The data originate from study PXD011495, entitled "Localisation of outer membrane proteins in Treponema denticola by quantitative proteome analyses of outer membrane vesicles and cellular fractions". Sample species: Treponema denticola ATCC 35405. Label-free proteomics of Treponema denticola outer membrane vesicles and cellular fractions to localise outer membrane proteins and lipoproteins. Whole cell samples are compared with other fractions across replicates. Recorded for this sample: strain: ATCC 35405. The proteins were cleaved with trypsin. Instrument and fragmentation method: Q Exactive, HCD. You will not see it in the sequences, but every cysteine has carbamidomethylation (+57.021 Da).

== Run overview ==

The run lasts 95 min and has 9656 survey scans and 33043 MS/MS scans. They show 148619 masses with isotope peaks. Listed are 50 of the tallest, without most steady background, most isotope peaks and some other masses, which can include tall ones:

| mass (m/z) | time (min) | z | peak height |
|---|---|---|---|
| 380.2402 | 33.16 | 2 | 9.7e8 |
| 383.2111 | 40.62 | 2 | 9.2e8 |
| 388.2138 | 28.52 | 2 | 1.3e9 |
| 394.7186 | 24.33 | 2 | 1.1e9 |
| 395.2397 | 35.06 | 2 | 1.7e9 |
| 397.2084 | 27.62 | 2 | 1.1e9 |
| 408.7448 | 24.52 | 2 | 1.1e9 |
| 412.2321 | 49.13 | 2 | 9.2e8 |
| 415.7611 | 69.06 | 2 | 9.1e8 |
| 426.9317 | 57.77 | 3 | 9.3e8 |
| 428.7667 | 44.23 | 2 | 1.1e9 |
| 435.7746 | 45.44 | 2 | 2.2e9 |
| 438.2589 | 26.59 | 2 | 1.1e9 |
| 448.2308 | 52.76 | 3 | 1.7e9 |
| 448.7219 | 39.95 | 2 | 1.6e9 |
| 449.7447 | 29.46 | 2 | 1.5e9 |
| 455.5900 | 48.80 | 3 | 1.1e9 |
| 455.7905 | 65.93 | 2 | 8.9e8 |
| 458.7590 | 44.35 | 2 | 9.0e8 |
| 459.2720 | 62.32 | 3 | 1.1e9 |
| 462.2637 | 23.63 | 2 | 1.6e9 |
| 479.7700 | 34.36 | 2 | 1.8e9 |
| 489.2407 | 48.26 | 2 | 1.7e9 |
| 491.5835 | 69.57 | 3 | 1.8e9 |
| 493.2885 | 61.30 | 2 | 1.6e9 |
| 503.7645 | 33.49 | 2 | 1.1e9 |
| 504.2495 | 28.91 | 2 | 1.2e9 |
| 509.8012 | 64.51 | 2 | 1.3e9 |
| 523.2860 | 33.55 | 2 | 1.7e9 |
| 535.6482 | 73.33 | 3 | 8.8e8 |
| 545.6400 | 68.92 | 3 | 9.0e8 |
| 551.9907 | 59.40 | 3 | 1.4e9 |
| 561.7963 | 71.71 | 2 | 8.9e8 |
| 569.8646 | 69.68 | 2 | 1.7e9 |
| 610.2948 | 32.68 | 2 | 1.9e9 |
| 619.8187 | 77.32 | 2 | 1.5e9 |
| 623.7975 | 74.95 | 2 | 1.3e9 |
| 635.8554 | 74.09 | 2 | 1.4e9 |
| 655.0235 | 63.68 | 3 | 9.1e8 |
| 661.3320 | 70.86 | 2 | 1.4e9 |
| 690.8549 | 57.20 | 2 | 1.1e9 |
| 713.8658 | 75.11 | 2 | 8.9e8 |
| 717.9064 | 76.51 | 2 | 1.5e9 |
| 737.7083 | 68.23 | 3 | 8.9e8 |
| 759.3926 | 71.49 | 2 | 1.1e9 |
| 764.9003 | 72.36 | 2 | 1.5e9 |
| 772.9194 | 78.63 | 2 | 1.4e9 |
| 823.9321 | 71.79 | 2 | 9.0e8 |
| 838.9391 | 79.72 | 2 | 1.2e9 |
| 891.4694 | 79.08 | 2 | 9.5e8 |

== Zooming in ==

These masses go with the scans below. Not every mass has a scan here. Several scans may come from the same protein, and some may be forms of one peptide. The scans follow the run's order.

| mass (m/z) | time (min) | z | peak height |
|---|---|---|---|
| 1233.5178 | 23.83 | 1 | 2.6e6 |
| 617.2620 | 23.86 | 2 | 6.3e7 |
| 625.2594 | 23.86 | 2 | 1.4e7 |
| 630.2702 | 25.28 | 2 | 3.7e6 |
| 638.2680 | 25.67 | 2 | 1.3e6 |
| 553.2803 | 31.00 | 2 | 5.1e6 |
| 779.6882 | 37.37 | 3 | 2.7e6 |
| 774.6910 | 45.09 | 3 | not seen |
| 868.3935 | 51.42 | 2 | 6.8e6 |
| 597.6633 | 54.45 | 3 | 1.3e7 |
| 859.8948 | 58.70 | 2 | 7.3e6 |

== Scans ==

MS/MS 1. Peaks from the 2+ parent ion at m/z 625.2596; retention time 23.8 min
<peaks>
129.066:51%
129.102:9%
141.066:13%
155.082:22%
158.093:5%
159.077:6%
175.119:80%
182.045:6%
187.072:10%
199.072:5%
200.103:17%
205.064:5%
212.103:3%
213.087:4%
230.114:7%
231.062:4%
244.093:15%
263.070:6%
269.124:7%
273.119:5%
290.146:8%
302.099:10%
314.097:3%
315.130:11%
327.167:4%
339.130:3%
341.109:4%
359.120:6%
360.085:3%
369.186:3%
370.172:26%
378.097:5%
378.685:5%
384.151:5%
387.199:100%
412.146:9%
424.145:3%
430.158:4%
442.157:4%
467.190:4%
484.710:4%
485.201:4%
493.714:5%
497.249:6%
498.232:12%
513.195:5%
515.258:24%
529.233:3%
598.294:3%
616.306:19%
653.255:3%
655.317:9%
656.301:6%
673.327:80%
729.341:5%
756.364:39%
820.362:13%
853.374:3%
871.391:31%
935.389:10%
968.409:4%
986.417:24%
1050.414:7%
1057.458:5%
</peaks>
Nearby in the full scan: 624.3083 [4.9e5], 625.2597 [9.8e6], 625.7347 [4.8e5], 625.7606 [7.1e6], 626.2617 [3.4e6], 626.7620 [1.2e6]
Assigned peaks: y1 +R 175.119, y2 +D 290.146, y3 +P 387.199, y4 +Q 515.258, y5 +T 616.306, y6 +G 673.327, y7 +M[Oxidation] 820.362, y8 +D 935.389, y9 +D 1050.414, b2 +AG 129.066, b3 +A 200.103, b4 +D 315.130, b5 +D 430.158, y1-NH3 158.093, y2-NH3 273.119, y3-H2O 369.186, y3-NH3 370.172, y4-H2O 497.249, y4-NH3 498.232, y5-H2O 598.294, y6-H2O 655.317, y6-NH3 656.301, y7-CH4SO 756.364, y8-CH4SO 871.391, y9-CH4SO 986.417, y10-CH4SO 1057.458, b5-H2O 412.146, b6-CH4SO 513.195, internal GT-H2O 141.066, internal GT 159.077, internal AD 187.072, internal M[Oxidation]G 205.064, internal TQ-H2O 212.103, internal PD 213.087, internal TQ 230.114, internal DD 231.062, internal GAD 244.093, internal DM[Oxidation] 263.070, internal ADD 302.099, internal TQP 327.167, internal GADD 359.120, internal DDM[Oxidation] 378.097
What it could be: {"AGADDM[Oxidation]GTQPDR": "99%"}

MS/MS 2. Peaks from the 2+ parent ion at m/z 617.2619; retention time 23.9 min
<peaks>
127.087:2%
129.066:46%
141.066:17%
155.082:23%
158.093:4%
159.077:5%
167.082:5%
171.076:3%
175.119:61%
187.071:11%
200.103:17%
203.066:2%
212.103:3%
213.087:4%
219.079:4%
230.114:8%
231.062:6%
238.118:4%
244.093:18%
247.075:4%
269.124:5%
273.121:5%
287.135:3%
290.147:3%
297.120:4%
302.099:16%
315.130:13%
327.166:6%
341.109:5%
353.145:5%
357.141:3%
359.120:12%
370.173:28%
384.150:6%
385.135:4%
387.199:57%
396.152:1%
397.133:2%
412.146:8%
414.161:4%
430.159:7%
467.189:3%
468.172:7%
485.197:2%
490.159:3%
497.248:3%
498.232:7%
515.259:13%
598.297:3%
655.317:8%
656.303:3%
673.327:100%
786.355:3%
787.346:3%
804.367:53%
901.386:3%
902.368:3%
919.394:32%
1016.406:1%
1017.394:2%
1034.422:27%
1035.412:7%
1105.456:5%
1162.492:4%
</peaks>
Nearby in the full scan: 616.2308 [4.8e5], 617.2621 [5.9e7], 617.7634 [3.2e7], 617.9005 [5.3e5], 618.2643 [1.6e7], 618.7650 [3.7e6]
Relative to scan 1, the neutral mass is about 16.00 Da lighter. Shared peaks include scan 1's b3, b4, b5, y1, y2, y3, y4 and y6. Moved by the same mass: scan 1's y7 to 804.367, y8 to 919.394, y9 to 1034.422.
Assigned peaks: y1 +R 175.119, y2 +D 290.147, y3 +P 387.199, y4 +Q 515.259, y6 +GT 673.327, y7 +M 804.367, y8 +D 919.394, y9 +D 1034.422, y10 +A 1105.456, b2 +AG 129.066, b3 +A 200.103, b4 +D 315.130, b5 +D 430.159, y1-NH3 158.093, y2-NH3 273.121, y3-NH3 370.173, y4-H2O 497.248, y4-NH3 498.232, y5-H2O 598.297, y6-H2O 655.317, y6-NH3 656.303, y7-H2O 786.355, y7-NH3 787.346, y8-H2O 901.386, y8-NH3 902.368, y9-H2O 1016.406, y9-NH3 1017.394, b4-H2O 297.120, b5-H2O 412.146, a4 287.135, internal GT-H2O 141.066, internal GT 159.077, internal AD 187.071, internal DD-CO 203.066, internal TQ-H2O 212.103, internal PD 213.087, internal DM-CO 219.079, internal TQ 230.114, internal DD 231.062, internal GAD 244.093, internal DM 247.075, internal ADD 302.099, internal TQP 327.166, internal GADD 359.120
What it could be: {"AGADDMGTQPDR": "99%"}

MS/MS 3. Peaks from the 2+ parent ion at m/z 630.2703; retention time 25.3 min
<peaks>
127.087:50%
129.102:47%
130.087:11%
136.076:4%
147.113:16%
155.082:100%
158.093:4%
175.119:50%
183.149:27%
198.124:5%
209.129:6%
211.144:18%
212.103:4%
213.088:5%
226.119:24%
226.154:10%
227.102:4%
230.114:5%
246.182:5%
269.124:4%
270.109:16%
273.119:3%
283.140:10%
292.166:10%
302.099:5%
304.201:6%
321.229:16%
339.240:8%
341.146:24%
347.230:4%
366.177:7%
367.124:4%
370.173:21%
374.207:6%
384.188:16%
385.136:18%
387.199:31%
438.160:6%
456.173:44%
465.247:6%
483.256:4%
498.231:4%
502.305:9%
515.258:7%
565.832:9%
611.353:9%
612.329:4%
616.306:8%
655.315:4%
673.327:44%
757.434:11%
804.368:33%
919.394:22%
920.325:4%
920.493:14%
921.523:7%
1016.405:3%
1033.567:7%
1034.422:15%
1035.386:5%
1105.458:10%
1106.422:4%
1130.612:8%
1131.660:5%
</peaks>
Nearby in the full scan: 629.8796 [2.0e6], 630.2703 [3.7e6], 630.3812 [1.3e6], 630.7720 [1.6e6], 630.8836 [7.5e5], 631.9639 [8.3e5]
Against scan 2, this peptide measures about 26.02 Da heavier. Recurring here: that scan's y1, y3, y4, y6, y7, y8, y9 and y10. Moved by the same mass: scan 2's b2 to 155.082, b3 to 226.119, b4 to 341.146, b5 to 456.173.
Assigned peaks: y1 +R 175.119, y3 +PD 387.199, y4 +Q 515.258, y5 +T 616.306, y6 +G 673.327, y7 +M 804.368, y8 +D 919.394, y9 +D 1034.422, y10 +A 1105.458, b2 +[Delta:H(2)C(2)]-AG 155.082, b3 +A 226.119, b4 +D 341.146, b5 +D 456.173, y1-NH3 158.093, y2-NH3 273.119, y3-NH3 370.173, y4-NH3 498.231, y6-H2O 655.315, y9-H2O 1016.405, b5-H2O 438.160, a2 127.087, a3 198.124, internal TQ-H2O 212.103, internal PD 213.088, internal TQ 230.114, internal ADD 302.099, internal GTQP 384.188
What it could be: {"[Delta:H(2)C(2)]-AGADDMGTQPDR": "90%"}

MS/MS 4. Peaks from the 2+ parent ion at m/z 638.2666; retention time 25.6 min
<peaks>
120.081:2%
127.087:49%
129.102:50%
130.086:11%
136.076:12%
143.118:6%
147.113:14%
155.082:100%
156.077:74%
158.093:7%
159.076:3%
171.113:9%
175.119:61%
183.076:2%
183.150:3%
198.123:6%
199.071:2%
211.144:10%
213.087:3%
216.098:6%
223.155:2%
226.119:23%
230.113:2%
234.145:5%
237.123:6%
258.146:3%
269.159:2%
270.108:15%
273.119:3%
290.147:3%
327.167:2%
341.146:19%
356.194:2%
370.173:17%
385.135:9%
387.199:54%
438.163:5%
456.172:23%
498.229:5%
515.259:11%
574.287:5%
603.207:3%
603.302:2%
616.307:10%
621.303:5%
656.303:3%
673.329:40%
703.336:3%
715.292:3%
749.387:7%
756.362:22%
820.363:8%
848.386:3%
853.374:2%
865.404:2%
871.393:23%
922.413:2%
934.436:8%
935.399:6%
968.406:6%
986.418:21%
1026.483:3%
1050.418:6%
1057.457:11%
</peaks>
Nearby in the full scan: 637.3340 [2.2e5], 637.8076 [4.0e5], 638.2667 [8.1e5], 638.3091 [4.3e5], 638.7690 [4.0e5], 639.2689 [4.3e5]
Against scan 3, the neutral mass is about 15.99 Da heavier. Recurring here: scan 3's b3, b4, b5, y1, y3, y4, y5 and y6. Moved by the same mass: scan 3's y7 to 820.363, y8 to 935.399, y9 to 1050.418.
Assigned peaks: y1 +R 175.119, y2 +D 290.147, y3 +P 387.199, y4 +Q 515.259, y5 +T 616.307, y6 +G 673.329, y7 +M[Oxidation] 820.363, y8 +D 935.399, y9 +D 1050.418, b2 +[Delta:H(2)C(2)]-AG 155.082, b3 +A 226.119, b4 +D 341.146, b5 +D 456.172, b6 +M[Oxidation] 603.207, y1-NH3 158.093, y2-NH3 273.119, y3-NH3 370.173, y4-NH3 498.229, y6-NH3 656.303, y7-CH4SO 756.362, y8-CH4SO 871.393, y9-CH4SO 986.418, y10-CH4SO 1057.457, b5-H2O 438.163, a2 127.087, a3 198.123, internal GT 159.076, internal PD 213.087, internal TQ 230.113, internal TQP 327.167
What it could be: {"[Delta:H(2)C(2)]-AGADDM[Oxidation]GTQPDR": "90%"}

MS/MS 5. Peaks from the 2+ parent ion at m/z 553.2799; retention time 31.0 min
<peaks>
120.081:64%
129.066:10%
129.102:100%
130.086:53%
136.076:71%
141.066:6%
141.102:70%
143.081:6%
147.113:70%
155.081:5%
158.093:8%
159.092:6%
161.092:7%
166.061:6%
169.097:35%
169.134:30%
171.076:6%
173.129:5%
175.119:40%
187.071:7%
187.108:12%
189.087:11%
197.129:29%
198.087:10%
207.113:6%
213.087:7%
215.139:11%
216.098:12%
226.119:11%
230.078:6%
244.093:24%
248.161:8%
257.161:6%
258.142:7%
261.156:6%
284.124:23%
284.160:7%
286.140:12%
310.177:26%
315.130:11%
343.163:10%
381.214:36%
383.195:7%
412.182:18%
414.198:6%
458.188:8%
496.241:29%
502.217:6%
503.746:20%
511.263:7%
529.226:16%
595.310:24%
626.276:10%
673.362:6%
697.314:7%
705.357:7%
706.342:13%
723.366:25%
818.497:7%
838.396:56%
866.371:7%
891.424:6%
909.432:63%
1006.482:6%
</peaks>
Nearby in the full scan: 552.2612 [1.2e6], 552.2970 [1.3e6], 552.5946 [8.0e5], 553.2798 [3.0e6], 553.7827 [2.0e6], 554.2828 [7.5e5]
Assigned peaks: y1 +K 147.113, y2 +Y 310.177, y3 +A 381.214, y4 +D 496.241, y5 +V 595.310, y6 +Q 723.366, y7 +D 838.396, y8 +A 909.432, y9 +P 1006.482, y9²⁺ 503.746, b2 +VP 197.129, b4 +AD 383.195, y1-H2O 129.102, y1-NH3 130.086, y6-H2O 705.357, y6-NH3 706.342, y8-H2O 891.424, a2 169.134, internal PA-CO 141.102, internal PA 169.097, internal AD 187.071, internal DQ-CO 216.098, internal DQ 244.093, internal PAD 284.124, internal VDA 286.140, internal ADQ 315.130, internal DQV 343.163, internal PADQ 412.182, internal ADQV 414.198, internal DQVD 458.188, internal PADQVD 626.276, immonium Y 136.076
What it could be: {"VPADQVDAYK": "99%"}

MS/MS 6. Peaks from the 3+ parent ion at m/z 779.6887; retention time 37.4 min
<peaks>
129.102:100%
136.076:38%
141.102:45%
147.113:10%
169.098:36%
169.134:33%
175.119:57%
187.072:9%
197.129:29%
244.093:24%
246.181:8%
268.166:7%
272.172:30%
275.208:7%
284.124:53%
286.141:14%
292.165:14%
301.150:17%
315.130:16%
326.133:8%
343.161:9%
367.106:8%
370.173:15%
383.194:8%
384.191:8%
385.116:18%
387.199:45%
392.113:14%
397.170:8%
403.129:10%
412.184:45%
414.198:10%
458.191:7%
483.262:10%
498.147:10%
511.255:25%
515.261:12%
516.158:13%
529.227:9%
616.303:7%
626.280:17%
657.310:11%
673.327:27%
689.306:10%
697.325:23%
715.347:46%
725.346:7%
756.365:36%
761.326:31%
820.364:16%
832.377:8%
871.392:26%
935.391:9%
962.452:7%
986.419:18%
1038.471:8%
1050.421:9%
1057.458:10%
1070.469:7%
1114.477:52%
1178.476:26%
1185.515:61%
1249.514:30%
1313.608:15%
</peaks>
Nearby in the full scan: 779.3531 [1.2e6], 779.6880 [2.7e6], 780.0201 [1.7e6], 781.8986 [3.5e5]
Assigned peaks: y1 +R 175.119, y3 +PD 387.199, y4 +Q 515.261, y5 +T 616.303, y6 +G 673.327, y7 +M[Oxidation] 820.364, y8 +D 935.391, y9 +D 1050.421, y11 +GA 1178.476, y12 +A 1249.514, y13²⁺ +K 689.306, y20²⁺ 1070.469, b2 +VP 197.129, b3 +A 268.166, b4 +D 383.194, b5 +Q 511.255, b7 +VD 725.346, b16²⁺ 832.377, y3-NH3 370.173, y7-CH4SO 756.365, y8-CH4SO 871.392, y9-CH4SO 986.419, y10-CH4SO 1057.458, y11-CH4SO 1114.477, y12-CH4SO 1185.515, y13-CH4SO 1313.608, y13-CH4SO²⁺ 657.310, y20-CH4SO²⁺ 1038.471, a2 169.134, internal GAD 244.093, internal PAD 284.124, internal VDA 286.141, internal ADQ 315.130, internal DQV 343.161, internal GTQP 384.191, internal PADQ 412.184, internal ADQV 414.198, internal DQVD 458.191, internal PADQVD 626.280, immonium Y 136.076
What it could be: {"VPADQVDAYKAGADDM[Oxidation]GTQPDR as its M+1 isotope": "99%"}

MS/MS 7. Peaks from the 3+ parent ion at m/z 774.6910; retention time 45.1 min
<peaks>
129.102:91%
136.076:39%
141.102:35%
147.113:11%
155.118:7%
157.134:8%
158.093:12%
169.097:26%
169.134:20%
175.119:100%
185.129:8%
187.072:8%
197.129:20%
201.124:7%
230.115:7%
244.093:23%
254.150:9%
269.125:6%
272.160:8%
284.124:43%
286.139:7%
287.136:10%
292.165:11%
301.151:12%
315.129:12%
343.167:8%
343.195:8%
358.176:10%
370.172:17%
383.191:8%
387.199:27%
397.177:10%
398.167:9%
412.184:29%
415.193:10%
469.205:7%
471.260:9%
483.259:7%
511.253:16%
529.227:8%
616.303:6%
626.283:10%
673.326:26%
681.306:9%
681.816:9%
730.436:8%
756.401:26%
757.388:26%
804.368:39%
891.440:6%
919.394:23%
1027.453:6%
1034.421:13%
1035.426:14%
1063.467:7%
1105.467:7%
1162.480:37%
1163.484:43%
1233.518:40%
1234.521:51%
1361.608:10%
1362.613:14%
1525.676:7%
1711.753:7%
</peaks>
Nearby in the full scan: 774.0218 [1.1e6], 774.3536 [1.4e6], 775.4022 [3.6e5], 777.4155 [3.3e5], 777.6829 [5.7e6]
Assigned peaks: y1 +R 175.119, y3 +PD 387.199, y5 +TQ 616.303, y6 +G 673.326, y7 +M 804.368, y8 +D 919.394, y9 +D 1034.421, y10 +A 1105.467, y11 +G 1162.480, y12 +A 1233.518, y13 +K 1361.608, y13²⁺ 681.306, b2 +VP 197.129, b4 +AD 383.191, b5 +Q 511.253, y1-NH3 158.093, y3-NH3 370.172, a2 169.134, a5 483.259, internal PA-CO 141.102, internal PA 169.097, internal AD 187.072, internal TQ 230.115, internal DQ 244.093, internal GTQ-H2O 269.125, internal PAD 284.124, internal VDA 286.139, internal GTQ 287.136, internal YK 292.165, internal ADQ 315.129, internal PADQ 412.184, immonium Y 136.076, y9 isotope 1035.426, y11 isotope 1163.484, y12 isotope 1234.521, y13 isotope 1362.613
What it could be: {"VPADQVDAYKAGADDMGTQPDR as its M+2 isotope": "99%"}

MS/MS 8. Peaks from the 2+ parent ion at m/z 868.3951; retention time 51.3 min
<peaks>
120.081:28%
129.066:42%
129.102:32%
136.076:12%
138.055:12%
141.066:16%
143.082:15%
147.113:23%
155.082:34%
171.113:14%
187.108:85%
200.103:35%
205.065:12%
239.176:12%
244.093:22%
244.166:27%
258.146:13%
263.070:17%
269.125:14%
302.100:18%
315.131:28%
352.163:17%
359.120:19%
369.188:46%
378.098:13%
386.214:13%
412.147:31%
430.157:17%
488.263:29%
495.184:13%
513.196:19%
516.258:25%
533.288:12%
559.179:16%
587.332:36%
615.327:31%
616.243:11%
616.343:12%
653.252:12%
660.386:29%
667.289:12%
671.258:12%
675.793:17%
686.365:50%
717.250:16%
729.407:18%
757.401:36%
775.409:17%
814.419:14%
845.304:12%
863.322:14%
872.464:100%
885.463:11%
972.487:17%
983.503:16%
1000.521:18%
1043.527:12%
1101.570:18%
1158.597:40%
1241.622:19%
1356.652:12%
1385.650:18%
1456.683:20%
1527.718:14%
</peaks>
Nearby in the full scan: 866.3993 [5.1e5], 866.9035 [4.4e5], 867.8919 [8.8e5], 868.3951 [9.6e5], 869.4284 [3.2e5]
Assigned peaks: y2 +AP 187.108, y3 +A 258.146, y6 +RFV 660.386, y7 +D 775.409, y8 +P 872.464, y9 +Q 1000.521, y10 +T 1101.570, y11 +G 1158.597, b2 +AG 129.066, b3 +A 200.103, b4 +D 315.131, b5 +D 430.157, b9 863.322, y7-H2O 757.401, y9-NH3 983.503, y12-CH4SO 1241.622, y13-CH4SO 1356.652, b5-H2O 412.147, b6-CH4SO 513.196, b6-H2O 559.179, b8-H2O 717.250, b9-H2O 845.304, internal AA 143.082, internal VA 171.113, internal M[Oxidation]G 205.065, internal GAD 244.093, internal DM[Oxidation] 263.070, internal ADD 302.100, internal GADD 359.120, internal PDR 369.188, internal DDM[Oxidation] 378.098, internal PDRF 516.258, internal PDRFV 615.327, internal PDRFVA 686.365, immonium F 120.081
What it could be: {"AGADDM[Oxidation]GTQPDRFVAAP as its M+1 isotope": "99%"}

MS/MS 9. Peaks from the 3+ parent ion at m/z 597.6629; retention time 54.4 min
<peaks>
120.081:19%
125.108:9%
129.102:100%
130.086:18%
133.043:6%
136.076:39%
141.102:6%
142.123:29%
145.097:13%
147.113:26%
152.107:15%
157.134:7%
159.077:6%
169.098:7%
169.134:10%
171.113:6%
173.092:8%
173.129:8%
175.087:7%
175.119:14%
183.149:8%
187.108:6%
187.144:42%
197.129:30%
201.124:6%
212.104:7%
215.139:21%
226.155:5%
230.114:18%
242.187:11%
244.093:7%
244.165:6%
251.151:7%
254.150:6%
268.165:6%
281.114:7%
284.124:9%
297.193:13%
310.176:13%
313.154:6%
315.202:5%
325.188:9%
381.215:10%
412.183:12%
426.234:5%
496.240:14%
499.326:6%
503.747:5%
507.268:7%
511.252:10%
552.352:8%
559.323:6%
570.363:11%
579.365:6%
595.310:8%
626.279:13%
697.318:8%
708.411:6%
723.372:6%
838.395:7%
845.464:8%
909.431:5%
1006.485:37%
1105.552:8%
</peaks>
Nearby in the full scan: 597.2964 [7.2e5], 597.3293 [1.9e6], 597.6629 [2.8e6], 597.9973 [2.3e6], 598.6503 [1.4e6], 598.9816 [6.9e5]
Assigned peaks: y1 +K 147.113, y2 +Y 310.176, y3 +A 381.215, y4 +D 496.240, y5 +V 595.310, y6 +Q 723.372, y7 +D 838.395, y8 +A 909.431, y9 +P 1006.485, y9²⁺ 503.747, y10 +V 1105.552, b2 +LT 215.139, y1-H2O 129.102, y1-NH3 130.086, b2-H2O 197.129, b3-H2O 268.165, b4-H2O 325.188, b5-H2O 426.234, a2 187.144, internal TAG-H2O 212.104, internal TAG 230.114, internal PAD 284.124, internal PADQ 412.183, internal PADQV 511.252, internal PADQVD 626.279, immonium Y 136.076
What it could be: {"LTAGTIKVPADQVDAYK as its M+1 isotope": "99%"}

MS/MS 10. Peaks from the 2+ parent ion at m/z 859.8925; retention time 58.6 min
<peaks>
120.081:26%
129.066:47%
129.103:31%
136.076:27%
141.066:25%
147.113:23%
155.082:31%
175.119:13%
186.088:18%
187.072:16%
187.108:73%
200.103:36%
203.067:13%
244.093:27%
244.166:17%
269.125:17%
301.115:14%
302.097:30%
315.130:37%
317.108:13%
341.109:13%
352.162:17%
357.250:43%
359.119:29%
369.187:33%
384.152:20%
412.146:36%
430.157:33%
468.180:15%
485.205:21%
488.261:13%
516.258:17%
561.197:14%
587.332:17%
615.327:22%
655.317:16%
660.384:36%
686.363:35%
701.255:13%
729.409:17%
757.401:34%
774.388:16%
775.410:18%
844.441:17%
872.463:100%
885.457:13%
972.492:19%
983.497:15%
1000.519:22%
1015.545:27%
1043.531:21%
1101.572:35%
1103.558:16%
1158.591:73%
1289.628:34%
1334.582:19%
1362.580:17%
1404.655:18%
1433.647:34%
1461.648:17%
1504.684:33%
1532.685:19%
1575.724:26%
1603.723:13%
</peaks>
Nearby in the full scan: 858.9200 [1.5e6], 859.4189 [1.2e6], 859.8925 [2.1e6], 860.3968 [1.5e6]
Against scan 2, this peptide measures about 485.26 Da heavier. Shared peaks include that scan's b2, b3, b4 and b5. Moved by the same mass: scan 2's y1 to 660.384 (y6 here), y2 to 775.410 (y7 here), y3 to 872.463 (y8 here), y4 to 1000.519 (y9 here), y6 to 1158.591 (y11 here).
Assigned peaks: y2 +AP 187.108, y6 660.384, y7 +D 775.410, y8 +P 872.463, y9 +Q 1000.519, y10 +T 1101.572, y11 +G 1158.591, y12 +M 1289.628, y13 +D 1404.655, b2 +AG 129.066, b3 +A 200.103, b4 +D 315.130, b5 +D 430.157, b6 +M 561.197, b13 1362.580, b14 +V 1461.648, b15 +A 1532.685, b16 +A 1603.723, y7-H2O 757.401, y9-NH3 983.497, b5-H2O 412.146, b8-H2O 701.255, a13 1334.582, a14 1433.647, a15 1504.684, a16 1575.724, internal AD 187.072, internal GAD 244.093, internal ADD 302.097, internal GADD 359.119, internal PDR 369.187, internal PDRF 516.258, internal PDRFV 615.327, internal PDRFVA 686.363, immonium F 120.081
What it could be: {"AGADDMGTQPDRFVAAP": "99%"}

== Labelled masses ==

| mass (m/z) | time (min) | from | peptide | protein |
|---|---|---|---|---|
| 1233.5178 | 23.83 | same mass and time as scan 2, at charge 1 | AGADDMGTQPDR | Surface antigen, putative (Q73J41) |
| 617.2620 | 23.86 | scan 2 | AGADDMGTQPDR | Surface antigen, putative (Q73J41) |
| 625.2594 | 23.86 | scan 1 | AGADDM[Oxidation]GTQPDR | Surface antigen, putative (Q73J41) |
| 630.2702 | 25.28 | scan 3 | [Delta:H(2)C(2)]-AGADDMGTQPDR | Surface antigen, putative (Q73J41) |
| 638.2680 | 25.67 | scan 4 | [Delta:H(2)C(2)]-AGADDM[Oxidation]GTQPDR | Surface antigen, putative (Q73J41) |
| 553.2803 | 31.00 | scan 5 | VPADQVDAYK | Surface antigen, putative (Q73J41) |
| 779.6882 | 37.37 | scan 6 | VPADQVDAYKAGADDM[Oxidation]GTQPDR as its M+1 isotope | Surface antigen, putative (Q73J41) |
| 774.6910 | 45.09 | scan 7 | VPADQVDAYKAGADDMGTQPDR as its M+2 isotope | Surface antigen, putative (Q73J41) |
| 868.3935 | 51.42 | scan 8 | AGADDM[Oxidation]GTQPDRFVAAP as its M+1 isotope | Surface antigen, putative (Q73J41) |
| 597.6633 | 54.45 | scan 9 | LTAGTIKVPADQVDAYK as its M+1 isotope | Surface antigen, putative (Q73J41) |
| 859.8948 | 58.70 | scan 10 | AGADDMGTQPDRFVAAP | Surface antigen, putative (Q73J41) |

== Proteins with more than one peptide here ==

- Scans 1, 2, 3, 4, 5, 6, 7, 8, 9 and 10: 5 peptides of Surface antigen, putative (TDE_2735, Q73J41). These scans cover residues 427-460 of its 460 residues.